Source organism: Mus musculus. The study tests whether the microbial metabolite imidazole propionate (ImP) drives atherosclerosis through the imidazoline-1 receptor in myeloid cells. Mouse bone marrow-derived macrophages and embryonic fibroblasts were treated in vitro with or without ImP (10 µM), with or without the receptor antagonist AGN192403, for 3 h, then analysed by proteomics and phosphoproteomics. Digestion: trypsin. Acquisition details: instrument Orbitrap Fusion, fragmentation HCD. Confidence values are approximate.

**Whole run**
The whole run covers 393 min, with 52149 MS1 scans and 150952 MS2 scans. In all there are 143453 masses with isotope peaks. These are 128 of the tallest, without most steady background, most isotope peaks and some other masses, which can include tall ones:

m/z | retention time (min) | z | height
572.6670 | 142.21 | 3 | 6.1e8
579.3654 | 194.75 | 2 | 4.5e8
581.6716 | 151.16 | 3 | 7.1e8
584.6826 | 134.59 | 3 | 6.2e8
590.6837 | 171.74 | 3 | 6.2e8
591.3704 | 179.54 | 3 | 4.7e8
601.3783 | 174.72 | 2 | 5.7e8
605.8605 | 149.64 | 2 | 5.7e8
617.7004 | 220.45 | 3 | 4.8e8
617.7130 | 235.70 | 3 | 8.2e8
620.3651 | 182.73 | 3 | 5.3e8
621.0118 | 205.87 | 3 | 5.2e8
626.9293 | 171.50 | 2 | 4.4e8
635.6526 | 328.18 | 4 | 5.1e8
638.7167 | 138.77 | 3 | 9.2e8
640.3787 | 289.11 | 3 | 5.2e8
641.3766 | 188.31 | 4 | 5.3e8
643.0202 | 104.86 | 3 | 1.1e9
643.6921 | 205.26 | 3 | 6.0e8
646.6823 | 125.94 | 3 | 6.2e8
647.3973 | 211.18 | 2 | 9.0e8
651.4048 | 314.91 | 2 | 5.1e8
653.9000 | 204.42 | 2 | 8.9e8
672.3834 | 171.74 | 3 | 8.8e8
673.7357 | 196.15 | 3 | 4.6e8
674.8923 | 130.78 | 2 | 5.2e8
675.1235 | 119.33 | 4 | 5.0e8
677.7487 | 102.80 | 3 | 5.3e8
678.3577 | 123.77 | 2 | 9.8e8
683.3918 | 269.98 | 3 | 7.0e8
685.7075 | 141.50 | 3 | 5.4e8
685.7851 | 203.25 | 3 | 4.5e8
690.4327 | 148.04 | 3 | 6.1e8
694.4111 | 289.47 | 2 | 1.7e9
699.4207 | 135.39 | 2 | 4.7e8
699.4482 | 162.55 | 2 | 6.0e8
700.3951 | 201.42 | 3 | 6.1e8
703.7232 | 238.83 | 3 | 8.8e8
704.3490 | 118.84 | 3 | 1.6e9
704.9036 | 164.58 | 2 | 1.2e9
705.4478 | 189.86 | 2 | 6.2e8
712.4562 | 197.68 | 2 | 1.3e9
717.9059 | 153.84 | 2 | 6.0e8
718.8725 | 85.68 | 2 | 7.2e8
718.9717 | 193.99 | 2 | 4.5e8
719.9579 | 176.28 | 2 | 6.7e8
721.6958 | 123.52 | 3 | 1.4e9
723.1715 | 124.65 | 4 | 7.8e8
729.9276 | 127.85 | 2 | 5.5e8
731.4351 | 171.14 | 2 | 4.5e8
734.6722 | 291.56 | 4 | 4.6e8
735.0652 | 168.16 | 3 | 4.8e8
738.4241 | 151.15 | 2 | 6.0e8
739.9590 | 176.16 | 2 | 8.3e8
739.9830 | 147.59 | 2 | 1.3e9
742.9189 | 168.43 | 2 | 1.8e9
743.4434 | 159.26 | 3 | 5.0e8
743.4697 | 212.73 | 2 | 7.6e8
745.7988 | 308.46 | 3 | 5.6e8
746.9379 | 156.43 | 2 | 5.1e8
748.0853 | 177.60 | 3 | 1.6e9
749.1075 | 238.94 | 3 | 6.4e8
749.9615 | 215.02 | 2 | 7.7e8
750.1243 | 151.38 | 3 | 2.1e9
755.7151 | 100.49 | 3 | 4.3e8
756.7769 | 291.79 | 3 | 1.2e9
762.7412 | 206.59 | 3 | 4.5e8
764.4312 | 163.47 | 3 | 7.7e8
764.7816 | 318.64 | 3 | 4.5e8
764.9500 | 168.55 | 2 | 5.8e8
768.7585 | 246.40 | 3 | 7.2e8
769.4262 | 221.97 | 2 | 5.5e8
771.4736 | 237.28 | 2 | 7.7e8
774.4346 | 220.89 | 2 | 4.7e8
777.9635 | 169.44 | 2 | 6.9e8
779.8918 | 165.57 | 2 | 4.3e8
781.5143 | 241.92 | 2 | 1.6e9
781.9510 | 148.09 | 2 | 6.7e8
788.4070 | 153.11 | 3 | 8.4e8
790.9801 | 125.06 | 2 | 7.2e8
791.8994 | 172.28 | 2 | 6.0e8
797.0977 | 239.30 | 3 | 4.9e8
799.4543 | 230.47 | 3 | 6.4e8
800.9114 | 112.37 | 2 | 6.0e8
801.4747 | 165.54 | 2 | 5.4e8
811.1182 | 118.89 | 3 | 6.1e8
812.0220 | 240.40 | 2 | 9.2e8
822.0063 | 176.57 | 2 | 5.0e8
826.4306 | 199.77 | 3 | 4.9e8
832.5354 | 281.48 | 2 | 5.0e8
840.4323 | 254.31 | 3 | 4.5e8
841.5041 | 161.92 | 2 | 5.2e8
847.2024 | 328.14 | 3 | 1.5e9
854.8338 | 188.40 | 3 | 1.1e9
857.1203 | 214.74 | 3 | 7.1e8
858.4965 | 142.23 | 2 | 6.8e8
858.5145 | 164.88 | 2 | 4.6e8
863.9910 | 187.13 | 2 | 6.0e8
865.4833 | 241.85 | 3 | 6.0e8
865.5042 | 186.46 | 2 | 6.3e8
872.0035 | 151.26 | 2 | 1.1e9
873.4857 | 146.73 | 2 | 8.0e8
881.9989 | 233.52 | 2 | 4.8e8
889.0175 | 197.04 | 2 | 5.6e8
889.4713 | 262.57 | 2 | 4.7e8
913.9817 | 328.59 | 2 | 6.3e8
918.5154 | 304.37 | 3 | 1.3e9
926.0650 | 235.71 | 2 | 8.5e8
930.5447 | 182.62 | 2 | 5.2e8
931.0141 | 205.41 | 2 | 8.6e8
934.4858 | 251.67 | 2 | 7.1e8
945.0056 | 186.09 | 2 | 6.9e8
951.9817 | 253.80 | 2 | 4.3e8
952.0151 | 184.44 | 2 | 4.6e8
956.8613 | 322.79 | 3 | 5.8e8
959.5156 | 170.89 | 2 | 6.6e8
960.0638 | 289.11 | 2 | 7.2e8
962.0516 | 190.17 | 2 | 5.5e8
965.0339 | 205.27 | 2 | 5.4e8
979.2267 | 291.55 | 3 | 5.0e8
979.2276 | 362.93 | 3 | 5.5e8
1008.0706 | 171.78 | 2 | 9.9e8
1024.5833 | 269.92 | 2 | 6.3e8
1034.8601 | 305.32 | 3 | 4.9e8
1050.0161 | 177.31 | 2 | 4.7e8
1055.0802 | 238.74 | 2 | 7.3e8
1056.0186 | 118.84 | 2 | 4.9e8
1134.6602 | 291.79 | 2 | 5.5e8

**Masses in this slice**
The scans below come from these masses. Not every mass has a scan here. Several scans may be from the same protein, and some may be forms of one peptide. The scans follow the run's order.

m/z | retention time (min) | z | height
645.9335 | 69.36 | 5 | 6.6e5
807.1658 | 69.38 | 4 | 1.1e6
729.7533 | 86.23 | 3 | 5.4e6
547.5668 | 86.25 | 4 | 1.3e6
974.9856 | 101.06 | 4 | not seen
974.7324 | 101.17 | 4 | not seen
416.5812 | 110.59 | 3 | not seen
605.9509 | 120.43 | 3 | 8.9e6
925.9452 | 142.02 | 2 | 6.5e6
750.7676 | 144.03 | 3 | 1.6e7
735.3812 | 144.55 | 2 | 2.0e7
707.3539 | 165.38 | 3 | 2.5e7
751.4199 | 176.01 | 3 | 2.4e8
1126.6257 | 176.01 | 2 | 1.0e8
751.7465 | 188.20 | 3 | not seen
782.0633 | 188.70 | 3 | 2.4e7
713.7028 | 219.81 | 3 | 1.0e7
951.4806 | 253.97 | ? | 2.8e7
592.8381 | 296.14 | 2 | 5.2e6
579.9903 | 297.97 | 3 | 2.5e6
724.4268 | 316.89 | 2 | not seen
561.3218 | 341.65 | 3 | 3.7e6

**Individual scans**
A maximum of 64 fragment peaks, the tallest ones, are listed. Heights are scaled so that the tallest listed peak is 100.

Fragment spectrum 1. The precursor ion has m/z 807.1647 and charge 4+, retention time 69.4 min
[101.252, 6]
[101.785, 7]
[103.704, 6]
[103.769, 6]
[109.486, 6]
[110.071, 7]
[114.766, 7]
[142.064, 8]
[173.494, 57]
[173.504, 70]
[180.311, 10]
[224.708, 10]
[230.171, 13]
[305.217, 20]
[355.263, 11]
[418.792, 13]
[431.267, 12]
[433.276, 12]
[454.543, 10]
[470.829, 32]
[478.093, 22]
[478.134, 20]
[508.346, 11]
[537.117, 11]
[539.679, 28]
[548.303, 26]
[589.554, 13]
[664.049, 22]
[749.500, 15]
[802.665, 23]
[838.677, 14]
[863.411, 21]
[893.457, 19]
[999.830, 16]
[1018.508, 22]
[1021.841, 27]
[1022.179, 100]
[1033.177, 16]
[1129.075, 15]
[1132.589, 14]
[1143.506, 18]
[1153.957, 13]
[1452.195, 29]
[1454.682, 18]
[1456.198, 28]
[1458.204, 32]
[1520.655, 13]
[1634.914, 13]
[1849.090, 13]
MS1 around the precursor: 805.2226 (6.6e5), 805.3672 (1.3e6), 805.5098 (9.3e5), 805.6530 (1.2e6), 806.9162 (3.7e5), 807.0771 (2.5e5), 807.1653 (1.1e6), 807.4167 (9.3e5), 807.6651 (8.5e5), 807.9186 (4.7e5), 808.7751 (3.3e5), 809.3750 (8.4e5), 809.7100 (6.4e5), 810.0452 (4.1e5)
Proposed sequence: (+304.21)-QDAEDEEDEEDEK(+304.21)DK(+304.21)GK(+304.21)
Match probability: 90%
Source protein: Nuclear migration protein nudC (Nudc, O35685)
Peak labels: y3 2+ = 470.829, y6 3+ = 539.679, b2 = 548.303, p-H2O 4+ = 802.665, y9 3+ = 664.049, b5 = 863.411, whole tag = 305.217, y15 3+ = 893.457, b14 2+ = 1143.506, b1 = 433.276, y2 = 508.346

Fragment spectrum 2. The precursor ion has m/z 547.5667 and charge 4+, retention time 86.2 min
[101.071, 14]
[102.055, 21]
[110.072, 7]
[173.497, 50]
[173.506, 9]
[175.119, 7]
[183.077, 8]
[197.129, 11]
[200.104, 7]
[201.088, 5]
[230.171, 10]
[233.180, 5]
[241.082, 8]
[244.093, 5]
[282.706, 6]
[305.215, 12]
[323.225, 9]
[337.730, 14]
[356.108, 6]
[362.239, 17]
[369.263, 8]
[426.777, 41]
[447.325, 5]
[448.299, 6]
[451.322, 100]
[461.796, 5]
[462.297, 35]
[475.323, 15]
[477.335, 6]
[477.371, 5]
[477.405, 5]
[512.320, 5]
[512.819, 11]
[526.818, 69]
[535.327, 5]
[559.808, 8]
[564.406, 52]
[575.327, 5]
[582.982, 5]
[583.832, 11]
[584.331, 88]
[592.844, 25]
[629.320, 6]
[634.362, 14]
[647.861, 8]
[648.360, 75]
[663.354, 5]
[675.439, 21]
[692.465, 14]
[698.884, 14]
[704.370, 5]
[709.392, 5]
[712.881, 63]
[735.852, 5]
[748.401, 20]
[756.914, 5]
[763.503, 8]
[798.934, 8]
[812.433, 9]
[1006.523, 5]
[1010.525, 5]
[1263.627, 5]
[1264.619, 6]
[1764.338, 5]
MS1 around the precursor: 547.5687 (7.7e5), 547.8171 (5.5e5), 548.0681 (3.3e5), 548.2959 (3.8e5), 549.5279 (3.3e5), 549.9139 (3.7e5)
Proposed sequence: (+304.21)-K(+304.21)DAEDQEAQLK(+304.21)
Match probability: 99%
Source protein: Nuclear migration protein nudC (Nudc, O35685)
Peak labels: y1 = 451.322, b5 2+ = 584.331, b6 2+ = 648.360, b4 2+ = 526.818, b7 2+ = 712.881, y2 = 564.406, b2 2+ = 426.777, b3 2+ = 462.297, E immonium = 102.055, y3-NH3 = 675.439, b8 2+ = 748.401, y3 = 692.465, Q immonium = 101.071, whole tag = 305.215, b9 2+ = 812.433, y4 = 763.503, b1 2+ = 369.263, y7-NH3 2+ = 559.808, internal AE-H2O = 183.077, internal AQ = 200.104, y2 2+ = 282.706, b5-H2O 2+ = 575.327, internal AE = 201.088, b7-NH3 2+ = 704.370, internal DQ = 244.093

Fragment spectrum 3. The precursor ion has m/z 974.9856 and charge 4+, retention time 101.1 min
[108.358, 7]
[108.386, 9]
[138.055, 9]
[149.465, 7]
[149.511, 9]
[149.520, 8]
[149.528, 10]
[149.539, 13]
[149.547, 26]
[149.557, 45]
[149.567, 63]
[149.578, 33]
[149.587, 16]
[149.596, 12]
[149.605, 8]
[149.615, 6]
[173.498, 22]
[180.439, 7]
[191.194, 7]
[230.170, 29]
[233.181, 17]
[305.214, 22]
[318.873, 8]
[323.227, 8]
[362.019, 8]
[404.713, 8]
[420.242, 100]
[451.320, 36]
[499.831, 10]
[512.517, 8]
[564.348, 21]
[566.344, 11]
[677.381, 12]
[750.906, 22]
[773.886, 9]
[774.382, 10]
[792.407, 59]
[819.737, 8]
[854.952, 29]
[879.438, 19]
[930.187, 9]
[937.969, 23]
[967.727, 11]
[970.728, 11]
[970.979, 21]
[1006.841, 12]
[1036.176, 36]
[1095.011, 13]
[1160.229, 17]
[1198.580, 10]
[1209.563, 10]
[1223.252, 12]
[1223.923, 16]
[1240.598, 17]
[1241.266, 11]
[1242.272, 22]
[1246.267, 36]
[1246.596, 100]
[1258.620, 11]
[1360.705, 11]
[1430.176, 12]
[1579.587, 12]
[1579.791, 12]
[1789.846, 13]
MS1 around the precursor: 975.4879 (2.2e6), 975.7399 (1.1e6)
Proposed sequence: (+304.21)-N(+0.98)GSLDSPGK(+304.21)QDAEDEEDEEDEK(+304.21)DK(+304.21)
Match probability: 90%
Source protein: Nuclear migration protein nudC (Nudc, O35685)
Peak labels: b1 = 420.242, b5 = 792.407, y1 = 451.320, b11 2+ = 854.952, whole tag = 305.214, y7 2+ = 750.906, p-NH3 4+ 13C = 970.979, y4 2+ = 564.348, b6 = 879.438, y13 2+ = 1095.011, b4 = 677.381, y18 3+ = 1006.841, y2 = 566.344, p-NH3 4+ = 970.728, y3 2+ = 499.831

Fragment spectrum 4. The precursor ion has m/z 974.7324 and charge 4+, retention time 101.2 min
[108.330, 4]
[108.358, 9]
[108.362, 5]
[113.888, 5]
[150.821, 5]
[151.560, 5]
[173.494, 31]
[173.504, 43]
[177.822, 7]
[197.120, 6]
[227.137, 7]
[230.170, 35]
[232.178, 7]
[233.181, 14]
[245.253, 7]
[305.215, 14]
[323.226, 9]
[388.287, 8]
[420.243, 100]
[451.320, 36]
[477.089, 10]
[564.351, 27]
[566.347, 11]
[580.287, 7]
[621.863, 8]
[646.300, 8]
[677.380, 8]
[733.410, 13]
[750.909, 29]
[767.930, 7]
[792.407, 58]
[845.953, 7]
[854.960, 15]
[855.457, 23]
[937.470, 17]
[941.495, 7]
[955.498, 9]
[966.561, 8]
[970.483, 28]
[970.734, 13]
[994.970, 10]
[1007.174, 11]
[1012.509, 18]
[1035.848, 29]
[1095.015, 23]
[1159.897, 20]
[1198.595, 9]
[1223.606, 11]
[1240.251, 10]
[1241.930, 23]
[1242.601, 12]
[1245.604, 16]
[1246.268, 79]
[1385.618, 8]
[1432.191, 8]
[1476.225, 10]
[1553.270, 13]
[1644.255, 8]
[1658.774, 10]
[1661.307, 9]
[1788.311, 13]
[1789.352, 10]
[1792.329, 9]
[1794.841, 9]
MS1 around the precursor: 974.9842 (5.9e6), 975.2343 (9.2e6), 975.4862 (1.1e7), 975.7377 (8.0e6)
Relative to scan 3, the neutral mass is about 1.01 Da lighter. The peaks in common include scan 3's y1, y2, y4 2+, y7 2+ and y13 2+.
Proposed sequence: (+304.21)-NGSLDSPGK(+304.21)QDAEDEEDEEDEK(+304.21)DK(+304.21)
Match probability: 90%
Source protein: Nuclear migration protein nudC (Nudc, O35685)
Peak labels: internal DEK(+304.21)D = 792.407, y1 = 451.320, y19 3+ = 1035.848, y7 2+ = 750.909, p-NH3 4+ = 970.483, y4 2+ = 564.351, y13 2+ = 1095.015, y23 3+ = 1159.897, y10 2+ = 937.470, whole tag = 305.215, p-NH3 4+ 13C = 970.734, y19 2+ = 1553.270, y2 = 566.347, y11 2+ = 994.970, y21-NH3 2+ = 1658.774, y5 2+ = 621.863, y6-H2O 2+ = 677.380, b11-NH3 2+ = 845.953

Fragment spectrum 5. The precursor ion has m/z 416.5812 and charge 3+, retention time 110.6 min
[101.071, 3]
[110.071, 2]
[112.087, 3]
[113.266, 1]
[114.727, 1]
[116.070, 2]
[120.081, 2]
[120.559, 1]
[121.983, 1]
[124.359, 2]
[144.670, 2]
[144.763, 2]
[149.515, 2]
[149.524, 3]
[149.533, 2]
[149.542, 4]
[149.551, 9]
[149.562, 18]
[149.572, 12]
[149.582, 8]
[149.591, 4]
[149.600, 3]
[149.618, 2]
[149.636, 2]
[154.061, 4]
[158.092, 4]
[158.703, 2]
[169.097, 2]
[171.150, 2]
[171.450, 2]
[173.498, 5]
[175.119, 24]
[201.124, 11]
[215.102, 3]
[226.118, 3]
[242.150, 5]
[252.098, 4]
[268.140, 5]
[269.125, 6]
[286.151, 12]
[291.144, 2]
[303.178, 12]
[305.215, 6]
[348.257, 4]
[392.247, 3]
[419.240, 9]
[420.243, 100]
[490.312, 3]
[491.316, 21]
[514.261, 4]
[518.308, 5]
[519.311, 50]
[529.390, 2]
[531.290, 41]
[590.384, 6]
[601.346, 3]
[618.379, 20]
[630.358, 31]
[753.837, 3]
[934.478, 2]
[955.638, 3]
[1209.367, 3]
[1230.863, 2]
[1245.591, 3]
Proposed sequence: (+304.21)-DVVVDIQR
Match probability: 98%
Source protein: Nuclear migration protein nudC (Nudc, O35685)
Peak labels: b1 = 420.243, b2 = 519.311, y4 = 531.290, y5 = 630.358, y1 = 175.119, a2 = 491.316, b3 = 618.379, y2-NH3 = 286.151, y2 = 303.178, a3 = 590.384, whole tag = 305.215, internal IQ = 242.150, y4-NH3 = 514.261, y1-NH3 = 158.092, Q immonium = 101.071, a1 = 392.247, R-NH3 immonium = 112.087, internal VD = 215.102

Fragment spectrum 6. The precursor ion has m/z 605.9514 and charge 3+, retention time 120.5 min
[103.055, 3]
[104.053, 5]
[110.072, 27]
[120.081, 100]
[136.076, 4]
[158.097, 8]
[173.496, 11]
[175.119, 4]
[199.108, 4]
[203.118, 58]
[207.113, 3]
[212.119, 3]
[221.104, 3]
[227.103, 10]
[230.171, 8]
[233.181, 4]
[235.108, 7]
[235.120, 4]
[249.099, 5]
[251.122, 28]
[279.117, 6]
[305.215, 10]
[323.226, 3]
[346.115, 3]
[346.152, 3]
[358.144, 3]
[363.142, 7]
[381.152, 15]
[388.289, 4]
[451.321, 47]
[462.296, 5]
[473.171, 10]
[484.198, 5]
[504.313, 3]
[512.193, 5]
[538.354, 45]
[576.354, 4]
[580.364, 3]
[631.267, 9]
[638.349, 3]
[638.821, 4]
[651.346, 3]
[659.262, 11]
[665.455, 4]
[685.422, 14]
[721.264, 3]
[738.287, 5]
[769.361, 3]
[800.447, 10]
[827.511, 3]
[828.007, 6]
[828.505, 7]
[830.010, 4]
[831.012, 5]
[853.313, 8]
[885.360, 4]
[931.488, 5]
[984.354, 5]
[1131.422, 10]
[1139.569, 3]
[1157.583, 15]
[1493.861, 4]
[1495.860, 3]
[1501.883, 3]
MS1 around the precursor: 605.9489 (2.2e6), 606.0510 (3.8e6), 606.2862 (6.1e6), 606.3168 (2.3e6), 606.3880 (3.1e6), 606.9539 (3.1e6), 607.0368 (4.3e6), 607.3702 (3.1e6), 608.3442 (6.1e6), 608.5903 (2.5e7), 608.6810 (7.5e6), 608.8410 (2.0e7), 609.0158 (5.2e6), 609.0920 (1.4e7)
Proposed sequence: FMDQHPEMDFSK(+304.21)
Match probability: 99%
Source protein: Nuclear migration protein nudC (Nudc, O35685)
Peak labels: F immonium = 120.081, y1 = 451.321, y2 = 538.354, a2 = 251.122, H immonium = 110.072, internal DQH = 381.152, y7 = 1157.583, y3 = 685.422, b5 = 659.262, b9 = 1131.422, y4 = 800.447, internal PE = 227.103, whole tag = 305.215, internal PEMD = 473.171, a5 = 631.267, internal FS = 235.108, b2 = 279.117, M immonium = 104.053, internal MDQH = 512.193, y5 = 931.488, internal HP = 235.120, internal PE-CO = 199.108, y8-H2O 2+ = 638.821, b7 = 885.360, internal PEM = 358.144, y10 2+ = 769.361, y7-H2O = 1139.569, internal FS-CO = 207.113

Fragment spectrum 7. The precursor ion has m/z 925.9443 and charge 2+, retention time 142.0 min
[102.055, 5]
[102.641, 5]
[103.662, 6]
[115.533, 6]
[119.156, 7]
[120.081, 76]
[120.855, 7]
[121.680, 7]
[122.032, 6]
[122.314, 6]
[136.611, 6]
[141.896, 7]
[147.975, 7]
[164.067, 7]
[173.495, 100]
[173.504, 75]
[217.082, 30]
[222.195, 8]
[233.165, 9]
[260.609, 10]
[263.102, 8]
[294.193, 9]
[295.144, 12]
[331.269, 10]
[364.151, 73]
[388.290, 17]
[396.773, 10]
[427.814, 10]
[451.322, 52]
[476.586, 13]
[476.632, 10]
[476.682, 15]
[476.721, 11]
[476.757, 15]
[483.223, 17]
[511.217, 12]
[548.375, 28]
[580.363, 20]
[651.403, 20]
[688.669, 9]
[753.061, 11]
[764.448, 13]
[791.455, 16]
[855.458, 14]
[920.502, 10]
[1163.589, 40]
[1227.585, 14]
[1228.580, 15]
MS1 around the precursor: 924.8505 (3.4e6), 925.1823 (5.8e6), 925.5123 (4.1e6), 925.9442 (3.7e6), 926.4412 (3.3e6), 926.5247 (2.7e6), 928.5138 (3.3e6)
Proposed sequence: TDFFIGGEEGM(+15.99)AEK(+304.21)
Match probability: 99%
Source protein: Nuclear migration protein nudC (Nudc, O35685)
Peak labels: F immonium = 120.081, b3 = 364.151, y1 = 451.322, y9-CH4SO = 1163.589, b2 = 217.082, y2 = 580.363, y3 = 651.403, a4 = 483.223, y5-CH4SO = 791.455, y9 13C = 1228.580, y5 = 855.458, y9 = 1227.585, b4 = 511.217, y6-CH4SO = 920.502, E immonium = 102.055

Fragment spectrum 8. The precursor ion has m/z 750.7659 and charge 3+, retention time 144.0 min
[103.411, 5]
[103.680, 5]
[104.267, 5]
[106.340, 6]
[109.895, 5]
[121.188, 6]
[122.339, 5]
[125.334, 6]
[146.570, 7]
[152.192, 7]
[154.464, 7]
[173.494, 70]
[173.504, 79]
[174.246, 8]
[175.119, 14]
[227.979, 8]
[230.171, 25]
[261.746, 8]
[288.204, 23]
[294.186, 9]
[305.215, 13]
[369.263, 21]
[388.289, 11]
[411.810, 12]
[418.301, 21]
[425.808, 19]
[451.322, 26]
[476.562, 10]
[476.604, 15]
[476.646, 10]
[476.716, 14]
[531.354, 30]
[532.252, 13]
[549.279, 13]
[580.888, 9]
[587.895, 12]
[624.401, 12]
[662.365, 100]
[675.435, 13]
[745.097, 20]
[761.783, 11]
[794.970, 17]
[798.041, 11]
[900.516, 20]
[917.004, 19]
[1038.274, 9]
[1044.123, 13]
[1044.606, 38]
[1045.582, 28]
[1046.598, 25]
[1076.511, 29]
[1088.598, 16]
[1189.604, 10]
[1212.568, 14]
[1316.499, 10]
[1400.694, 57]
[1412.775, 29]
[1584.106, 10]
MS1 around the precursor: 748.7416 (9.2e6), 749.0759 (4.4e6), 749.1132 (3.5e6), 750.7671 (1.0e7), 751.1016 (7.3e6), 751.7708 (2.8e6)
Proposed sequence: (+304.21)-LK(+304.21)PNLGNGADLPNYR
Match probability: 99%
Source protein: Nuclear migration protein nudC (Nudc, O35685)
Peak labels: y5 = 662.365, y13 = 1400.694, b4 2+ = 531.354, y10 = 1076.511, b1 = 418.301, p-NH3 3+ = 745.097, b2 2+ = 425.808, y14 2+ = 917.004, b10 2+ = 794.970, y1 = 175.119, y4 = 549.279, whole tag = 305.215, y4-NH3 = 532.252, b5 2+ = 587.895, y11 = 1189.604

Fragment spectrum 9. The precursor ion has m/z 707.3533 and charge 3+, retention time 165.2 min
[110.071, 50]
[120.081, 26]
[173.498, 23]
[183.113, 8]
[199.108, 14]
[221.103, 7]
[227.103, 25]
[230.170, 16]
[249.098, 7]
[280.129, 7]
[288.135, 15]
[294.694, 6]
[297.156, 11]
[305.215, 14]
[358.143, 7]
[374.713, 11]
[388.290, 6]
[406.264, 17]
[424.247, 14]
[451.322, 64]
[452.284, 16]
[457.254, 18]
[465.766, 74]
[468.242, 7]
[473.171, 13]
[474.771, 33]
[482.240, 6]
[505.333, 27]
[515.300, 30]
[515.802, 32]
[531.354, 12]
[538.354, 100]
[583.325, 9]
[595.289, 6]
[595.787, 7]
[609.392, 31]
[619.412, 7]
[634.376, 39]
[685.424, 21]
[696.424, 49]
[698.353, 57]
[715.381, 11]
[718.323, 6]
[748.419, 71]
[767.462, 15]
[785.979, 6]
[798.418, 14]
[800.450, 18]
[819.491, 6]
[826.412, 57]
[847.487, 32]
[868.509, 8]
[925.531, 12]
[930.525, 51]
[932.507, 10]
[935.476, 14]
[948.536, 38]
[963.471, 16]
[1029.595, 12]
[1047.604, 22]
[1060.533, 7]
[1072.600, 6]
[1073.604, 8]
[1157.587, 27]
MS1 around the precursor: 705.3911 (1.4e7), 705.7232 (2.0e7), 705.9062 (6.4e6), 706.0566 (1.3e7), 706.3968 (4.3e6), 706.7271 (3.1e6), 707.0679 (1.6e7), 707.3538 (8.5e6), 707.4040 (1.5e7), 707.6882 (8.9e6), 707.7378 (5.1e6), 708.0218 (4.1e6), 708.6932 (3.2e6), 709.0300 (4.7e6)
Compared with scan 6, this peptide measures about 304.21 Da heavier. Recurring here: scan 6's y1, y2, y3, y4 and y7. Shifted by that mass: that scan's b2 to 583.325, b5 to 963.471.
Proposed sequence: (+304.21)-FMDQHPEMDFSK(+304.21)
Match probability: 99%
Source protein: Nuclear migration protein nudC (Nudc, O35685)
Peak labels: y2 = 538.354, y1 = 451.322, b4 = 826.412, b3 = 698.353, H immonium = 110.071, y7 = 1157.587, F immonium = 120.081, y3 = 685.424, y4 = 800.450, b5 = 963.471, b1 = 452.284, whole tag = 305.215, a4 = 798.418, a5 = 935.476, internal PEMD = 473.171, b2 = 583.325, internal PEM = 358.143, b7 2+ 13C = 595.787, b6 = 1060.533, b7 2+ = 595.289, b9 2+ = 718.323, b5 2+ = 482.240

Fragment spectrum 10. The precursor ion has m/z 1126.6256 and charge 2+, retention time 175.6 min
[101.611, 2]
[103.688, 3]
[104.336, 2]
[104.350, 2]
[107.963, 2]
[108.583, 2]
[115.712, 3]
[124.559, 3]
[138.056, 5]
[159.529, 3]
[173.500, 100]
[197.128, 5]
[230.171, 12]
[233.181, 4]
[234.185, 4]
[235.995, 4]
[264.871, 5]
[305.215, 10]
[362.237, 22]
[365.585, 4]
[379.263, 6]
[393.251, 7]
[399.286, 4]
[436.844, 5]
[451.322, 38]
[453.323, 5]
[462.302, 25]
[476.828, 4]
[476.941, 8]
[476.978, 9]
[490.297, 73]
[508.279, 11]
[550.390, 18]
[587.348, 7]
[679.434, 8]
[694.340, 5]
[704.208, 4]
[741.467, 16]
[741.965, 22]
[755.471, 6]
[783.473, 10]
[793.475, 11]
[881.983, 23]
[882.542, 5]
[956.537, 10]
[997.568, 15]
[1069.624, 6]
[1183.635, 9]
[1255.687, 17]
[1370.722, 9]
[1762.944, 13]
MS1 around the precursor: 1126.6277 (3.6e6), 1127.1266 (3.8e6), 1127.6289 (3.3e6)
Proposed sequence: (+304.21)-GQPPVVDGELYNEVK(+304.21)
Match probability: 99%
Source protein: Nuclear migration protein nudC (Nudc, O35685)
Peak labels: b2 = 490.297, y1 = 451.322, a2 = 462.302, y13 2+ = 881.983, b1 = 362.237, y2 = 550.390, y8 = 1255.687, b7 = 997.568, y13 = 1762.944, y4 = 793.475, internal PPVVD = 508.279, y5 = 956.537, b5 = 783.473, whole tag = 305.215, y9 = 1370.722, b9 = 1183.635, y3 = 679.434, b3 = 587.348, internal PPVV = 393.251, a5 = 755.471, y6 = 1069.624, b6 = 882.542, internal PV = 197.128

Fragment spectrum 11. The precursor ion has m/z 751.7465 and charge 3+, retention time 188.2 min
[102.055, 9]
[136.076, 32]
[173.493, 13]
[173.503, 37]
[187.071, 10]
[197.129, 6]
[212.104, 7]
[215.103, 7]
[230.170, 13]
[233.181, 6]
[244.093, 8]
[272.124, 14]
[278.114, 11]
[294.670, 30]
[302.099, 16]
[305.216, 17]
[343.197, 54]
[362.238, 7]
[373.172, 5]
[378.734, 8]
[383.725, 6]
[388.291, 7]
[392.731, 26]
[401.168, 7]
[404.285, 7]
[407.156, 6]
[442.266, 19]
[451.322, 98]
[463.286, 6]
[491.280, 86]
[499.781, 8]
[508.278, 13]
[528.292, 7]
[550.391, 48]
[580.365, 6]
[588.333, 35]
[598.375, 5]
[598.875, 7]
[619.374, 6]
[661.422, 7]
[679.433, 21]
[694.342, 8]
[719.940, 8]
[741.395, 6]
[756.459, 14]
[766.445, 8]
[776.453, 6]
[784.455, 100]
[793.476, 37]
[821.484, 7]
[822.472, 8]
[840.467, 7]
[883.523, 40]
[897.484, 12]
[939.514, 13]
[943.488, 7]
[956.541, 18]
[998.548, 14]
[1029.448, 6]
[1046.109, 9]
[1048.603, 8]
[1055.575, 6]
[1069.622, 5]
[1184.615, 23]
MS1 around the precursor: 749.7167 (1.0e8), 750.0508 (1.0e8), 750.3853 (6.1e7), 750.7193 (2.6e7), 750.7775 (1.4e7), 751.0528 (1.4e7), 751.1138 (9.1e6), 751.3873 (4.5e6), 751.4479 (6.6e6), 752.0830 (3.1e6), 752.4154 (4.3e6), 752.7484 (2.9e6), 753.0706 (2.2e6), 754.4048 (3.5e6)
Relative to scan 10, this peptide measures about 0.98 Da heavier. Recurring here: that scan's b1, y1, y2, y3, y4, y5 and y6. Moved by the same mass: scan 10's b2 to 491.280, b3 to 588.333, b5 to 784.455, b6 to 883.523, b7 to 998.548.
Proposed sequence: (+304.21)-GQ(+0.98)PPVVDGELYNEVK(+304.21)
Match probability: 99%
Source protein: Nuclear migration protein nudC (Nudc, O35685)
Peak labels: b5 = 784.455, y1 = 451.322, b2 = 491.280, y2 = 550.391, b6 = 883.523, y4 = 793.476, b3 = 588.333, Y immonium = 136.076, b9 = 1184.615, y3 = 679.433, y5 = 956.541, whole tag = 305.216, internal DGE = 302.099, b7 = 998.548, a5 = 756.459, internal VDG = 272.124, internal PPVVD = 508.278, y5-NH3 = 939.514, internal YN = 278.114, internal GE = 187.071, E immonium = 102.055, b5-H2O = 766.445, internal NE = 244.093, internal VDGE = 401.168, y3-H2O = 661.422, b1 = 362.238, internal VD = 215.103, internal YNE = 407.156, b8 = 1055.575, a2 = 463.286, internal PV = 197.129, y4-NH3 = 776.453, y6 = 1069.622

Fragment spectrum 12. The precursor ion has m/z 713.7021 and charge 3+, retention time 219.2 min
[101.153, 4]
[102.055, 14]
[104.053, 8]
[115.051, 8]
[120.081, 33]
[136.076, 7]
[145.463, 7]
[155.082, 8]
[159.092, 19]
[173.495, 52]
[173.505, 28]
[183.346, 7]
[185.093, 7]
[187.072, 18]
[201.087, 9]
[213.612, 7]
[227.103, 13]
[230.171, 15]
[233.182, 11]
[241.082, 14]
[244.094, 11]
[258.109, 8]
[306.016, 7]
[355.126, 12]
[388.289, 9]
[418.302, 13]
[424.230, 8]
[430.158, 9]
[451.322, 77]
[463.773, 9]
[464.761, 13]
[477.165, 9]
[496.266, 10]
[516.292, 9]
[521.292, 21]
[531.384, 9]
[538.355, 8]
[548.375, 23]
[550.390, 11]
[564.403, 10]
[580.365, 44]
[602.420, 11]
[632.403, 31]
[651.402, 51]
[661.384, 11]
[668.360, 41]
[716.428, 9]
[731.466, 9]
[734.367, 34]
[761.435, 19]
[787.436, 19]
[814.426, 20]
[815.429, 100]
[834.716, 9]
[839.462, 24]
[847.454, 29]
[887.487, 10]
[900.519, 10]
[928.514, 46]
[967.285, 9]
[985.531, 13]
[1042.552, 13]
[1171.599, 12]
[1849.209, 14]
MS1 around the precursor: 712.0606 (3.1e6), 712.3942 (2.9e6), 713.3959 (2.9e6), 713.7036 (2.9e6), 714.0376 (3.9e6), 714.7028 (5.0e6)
Against scan 7, this peptide measures about 288.21 Da heavier. Shared peaks include scan 7's y1, y2 and y3.
Proposed sequence: (+304.21)-TDFFIGGEEGMAEK(+304.21)
Match probability: 99%
Source protein: Nuclear migration protein nudC (Nudc, O35685)
Peak labels: b4 = 815.429, y1 = 451.322, y3 = 651.402, b5 = 928.514, y2 = 580.365, b3 = 668.360, F immonium = 120.081, y5 = 839.462, b2 = 521.292, a4 = 787.436, internal GE = 187.072, E immonium = 102.055, b7 = 1042.552, b6 = 985.531, b8 = 1171.599, internal GGE = 244.094, a5 = 900.519, internal AE = 201.087, M immonium = 104.053, internal GG = 115.051

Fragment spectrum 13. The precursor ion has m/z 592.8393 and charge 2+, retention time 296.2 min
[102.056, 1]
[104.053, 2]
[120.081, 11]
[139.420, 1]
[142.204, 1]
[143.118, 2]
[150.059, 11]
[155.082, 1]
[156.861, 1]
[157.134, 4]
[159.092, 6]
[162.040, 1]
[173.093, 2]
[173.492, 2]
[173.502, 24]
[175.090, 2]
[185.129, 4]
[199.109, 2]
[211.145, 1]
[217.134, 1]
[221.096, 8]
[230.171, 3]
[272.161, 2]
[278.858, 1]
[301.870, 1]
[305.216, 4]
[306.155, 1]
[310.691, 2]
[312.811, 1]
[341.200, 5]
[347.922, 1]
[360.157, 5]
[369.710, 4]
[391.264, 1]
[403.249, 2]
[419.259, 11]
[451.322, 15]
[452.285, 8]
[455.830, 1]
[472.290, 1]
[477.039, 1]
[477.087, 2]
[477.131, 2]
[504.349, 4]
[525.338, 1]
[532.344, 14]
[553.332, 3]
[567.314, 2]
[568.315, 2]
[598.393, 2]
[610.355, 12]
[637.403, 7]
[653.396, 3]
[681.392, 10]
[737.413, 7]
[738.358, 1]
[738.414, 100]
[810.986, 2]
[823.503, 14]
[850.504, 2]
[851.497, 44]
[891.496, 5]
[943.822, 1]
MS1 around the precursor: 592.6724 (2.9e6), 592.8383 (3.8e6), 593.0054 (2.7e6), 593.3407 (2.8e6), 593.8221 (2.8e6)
Proposed sequence: (+304.21)-FTGAGILAM
Match probability: 99%
Source protein: Peptidyl-prolyl cis-trans isomerase-like 1 (Ppil1, Q9D0W5)
Peak labels: b5 = 738.414, b6 = 851.497, a6 = 823.503, b3 = 610.355, F immonium = 120.081, y1 = 150.059, b4 = 681.392, y2 = 221.096, b1 = 452.285, whole tag = 305.216, internal LA-CO = 157.134, internal LA = 185.129, b2 = 553.332, a4 = 653.396, M immonium = 104.053, a2 = 525.338

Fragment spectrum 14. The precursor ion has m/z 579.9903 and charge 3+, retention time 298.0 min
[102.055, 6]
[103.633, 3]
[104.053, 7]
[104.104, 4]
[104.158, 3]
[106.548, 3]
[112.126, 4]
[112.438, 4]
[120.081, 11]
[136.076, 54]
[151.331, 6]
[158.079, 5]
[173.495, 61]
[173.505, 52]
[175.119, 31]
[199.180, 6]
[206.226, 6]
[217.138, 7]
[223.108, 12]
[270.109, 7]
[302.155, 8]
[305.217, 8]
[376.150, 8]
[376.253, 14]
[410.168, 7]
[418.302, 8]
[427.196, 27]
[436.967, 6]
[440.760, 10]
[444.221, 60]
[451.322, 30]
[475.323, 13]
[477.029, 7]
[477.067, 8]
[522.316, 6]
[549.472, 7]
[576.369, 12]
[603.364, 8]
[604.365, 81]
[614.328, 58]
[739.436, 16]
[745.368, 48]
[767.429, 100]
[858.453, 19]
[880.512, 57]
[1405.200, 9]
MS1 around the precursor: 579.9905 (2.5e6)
Proposed sequence: (+304.21)-AVEYLLMGIPGDR
Match probability: 99%
Source protein: UV excision repair protein RAD23 homolog B (Rad23b, P54728)
Peak labels: b4 = 767.429, b3 = 604.365, y4 = 444.221, y6 = 614.328, b5 = 880.512, Y immonium = 136.076, y7 = 745.368, y1 = 175.119, y4-NH3 = 427.196, y8 = 858.453, a4 = 739.436, b1 = 376.253, b2 = 475.323, a3 = 576.369, whole tag = 305.217, internal LMG = 302.155, M immonium = 104.053, internal PGD = 270.109, E immonium = 102.055

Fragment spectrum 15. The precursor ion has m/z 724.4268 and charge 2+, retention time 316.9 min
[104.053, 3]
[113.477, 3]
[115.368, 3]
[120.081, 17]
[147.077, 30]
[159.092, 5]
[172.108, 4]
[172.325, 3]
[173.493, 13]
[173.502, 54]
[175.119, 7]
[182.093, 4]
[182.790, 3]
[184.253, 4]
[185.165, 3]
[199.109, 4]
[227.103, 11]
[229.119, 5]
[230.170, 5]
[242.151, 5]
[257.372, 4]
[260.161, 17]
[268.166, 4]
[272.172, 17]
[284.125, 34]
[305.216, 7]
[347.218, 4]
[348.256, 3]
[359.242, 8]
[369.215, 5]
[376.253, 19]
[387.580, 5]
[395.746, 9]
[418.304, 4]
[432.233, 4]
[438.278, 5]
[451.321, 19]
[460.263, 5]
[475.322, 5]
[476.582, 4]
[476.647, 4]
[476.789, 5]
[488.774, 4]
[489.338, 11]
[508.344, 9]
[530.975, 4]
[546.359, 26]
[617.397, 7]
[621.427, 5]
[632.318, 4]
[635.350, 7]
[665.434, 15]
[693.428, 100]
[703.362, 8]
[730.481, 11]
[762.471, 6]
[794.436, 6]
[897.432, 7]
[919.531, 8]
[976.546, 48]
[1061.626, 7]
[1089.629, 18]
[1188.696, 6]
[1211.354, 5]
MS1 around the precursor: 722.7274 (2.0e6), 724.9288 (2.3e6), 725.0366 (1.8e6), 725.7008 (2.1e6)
Proposed sequence: (+304.21)-ALGFPEGLVIQ
Match probability: 65%
Competing matches: (+304.21)-ALGFPEGLVLQ [30%]
The I/L forms fit the peaks equally well.
Source protein: UV excision repair protein RAD23 homolog B (Rad23b, P54728)
Peak labels (top candidate): b4 = 693.428, b7 = 976.546, internal PEG = 284.125, y1 = 147.077, b3 = 546.359, b1 = 376.253, b8 = 1089.629, F immonium = 120.081, y2 = 260.161, a4 = 665.434, internal PE = 227.103, b2 = 489.338, b6 = 919.531, whole tag = 305.216, b9 = 1188.696, y2-H2O = 242.151, internal PE-CO = 199.109, a1 = 348.256

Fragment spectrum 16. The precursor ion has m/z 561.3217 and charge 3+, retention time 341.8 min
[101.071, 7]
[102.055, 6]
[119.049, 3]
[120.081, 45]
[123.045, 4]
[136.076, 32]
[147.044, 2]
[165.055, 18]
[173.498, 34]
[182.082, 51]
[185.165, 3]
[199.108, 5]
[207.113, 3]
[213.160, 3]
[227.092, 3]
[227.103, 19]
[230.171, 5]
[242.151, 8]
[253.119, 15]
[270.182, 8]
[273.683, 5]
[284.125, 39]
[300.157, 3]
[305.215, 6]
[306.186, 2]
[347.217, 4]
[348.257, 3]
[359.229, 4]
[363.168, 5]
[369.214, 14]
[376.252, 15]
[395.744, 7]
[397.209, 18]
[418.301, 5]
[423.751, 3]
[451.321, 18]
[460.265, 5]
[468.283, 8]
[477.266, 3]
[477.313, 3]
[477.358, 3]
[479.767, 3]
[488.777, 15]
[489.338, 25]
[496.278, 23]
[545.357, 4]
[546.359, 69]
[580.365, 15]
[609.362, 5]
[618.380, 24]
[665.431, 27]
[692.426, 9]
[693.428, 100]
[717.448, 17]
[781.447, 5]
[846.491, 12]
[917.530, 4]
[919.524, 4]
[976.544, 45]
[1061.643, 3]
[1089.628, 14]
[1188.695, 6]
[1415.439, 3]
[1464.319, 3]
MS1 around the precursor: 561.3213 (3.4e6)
Proposed sequence: (+304.21)-ALGFPEGLVIQAY
Match probability: 65%
Competing matches: (+304.21)-ALGFPEGLVLQAY [30%]
The I/L forms fit the peaks equally well.
Source protein: UV excision repair protein RAD23 homolog B (Rad23b, P54728)
Peak labels (top candidate): b4 = 693.428, b3 = 546.359, y1 = 182.082, F immonium = 120.081, b7 = 976.544, internal PEG = 284.125, Y immonium = 136.076, a4 = 665.431, b2 = 489.338, internal PEGLV = 496.278, internal PE = 227.103, internal PEGL = 397.209, y2 = 253.119, b1 = 376.252, b8 = 1089.628, internal IQ = 242.151, internal GLV = 270.182, Q immonium = 101.071, whole tag = 305.215, E immonium = 102.055, b9 = 1188.695, internal PE-CO = 199.108, internal PEGLVI = 609.362, y3-H2O = 363.168, b6 = 919.524, internal LV-CO = 185.165, a1 = 348.257, internal LV = 213.160, internal EGL = 300.157

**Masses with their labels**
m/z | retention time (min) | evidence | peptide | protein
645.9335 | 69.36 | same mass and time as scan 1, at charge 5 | (+304.21)-QDAEDEEDEEDEK(+304.21)DK(+304.21)GK(+304.21) | Nudc
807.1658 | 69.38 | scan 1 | (+304.21)-QDAEDEEDEEDEK(+304.21)DK(+304.21)GK(+304.21) | Nudc
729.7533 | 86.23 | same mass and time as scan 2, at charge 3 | (+304.21)-K(+304.21)DAEDQEAQLK(+304.21) | Nudc
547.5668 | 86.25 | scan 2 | (+304.21)-K(+304.21)DAEDQEAQLK(+304.21) | Nudc
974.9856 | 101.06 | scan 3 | (+304.21)-N(+0.98)GSLDSPGK(+304.21)QDAEDEEDEEDEK(+304.21)DK(+304.21) | Nudc
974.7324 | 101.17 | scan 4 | (+304.21)-NGSLDSPGK(+304.21)QDAEDEEDEEDEK(+304.21)DK(+304.21) | Nudc
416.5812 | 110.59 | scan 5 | (+304.21)-DVVVDIQR | Nudc
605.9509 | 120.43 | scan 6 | FMDQHPEMDFSK(+304.21) | Nudc
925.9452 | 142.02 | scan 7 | TDFFIGGEEGM(+15.99)AEK(+304.21) | Nudc
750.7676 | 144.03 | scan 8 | (+304.21)-LK(+304.21)PNLGNGADLPNYR | Nudc
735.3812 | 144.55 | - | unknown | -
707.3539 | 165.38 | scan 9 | (+304.21)-FMDQHPEMDFSK(+304.21) | Nudc
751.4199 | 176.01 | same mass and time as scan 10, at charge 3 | (+304.21)-GQPPVVDGELYNEVK(+304.21) | Nudc
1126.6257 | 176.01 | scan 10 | (+304.21)-GQPPVVDGELYNEVK(+304.21) | Nudc
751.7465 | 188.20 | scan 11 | (+304.21)-GQ(+0.98)PPVVDGELYNEVK(+304.21) | Nudc
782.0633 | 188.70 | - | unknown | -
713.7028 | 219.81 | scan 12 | (+304.21)-TDFFIGGEEGMAEK(+304.21) | Nudc
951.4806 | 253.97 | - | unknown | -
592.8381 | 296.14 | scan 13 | (+304.21)-FTGAGILAM | Ppil1
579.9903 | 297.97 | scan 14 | (+304.21)-AVEYLLMGIPGDR | Rad23b
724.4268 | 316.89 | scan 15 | (+304.21)-ALGFPEGLVIQ (I or L uncertain) | Rad23b
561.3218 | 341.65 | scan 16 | (+304.21)-ALGFPEGLVIQAY (I or L uncertain) | Rad23b

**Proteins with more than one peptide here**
- Scans 1, 2, 3, 4, 5, 6, 7, 8, 9, 10, 11 and 12: 8 peptides of Nuclear migration protein nudC (Nudc, O35685). These scans cover residues 40-53, 123-174, 198-205, 214-228 and 317-328 of its 332 residues.
- Scans 14, 15 and 16: 3 peptides of UV excision repair protein RAD23 homolog B (Rad23b, P54728). These scans cover residues 221-233 and 382-394 of its 416 residues.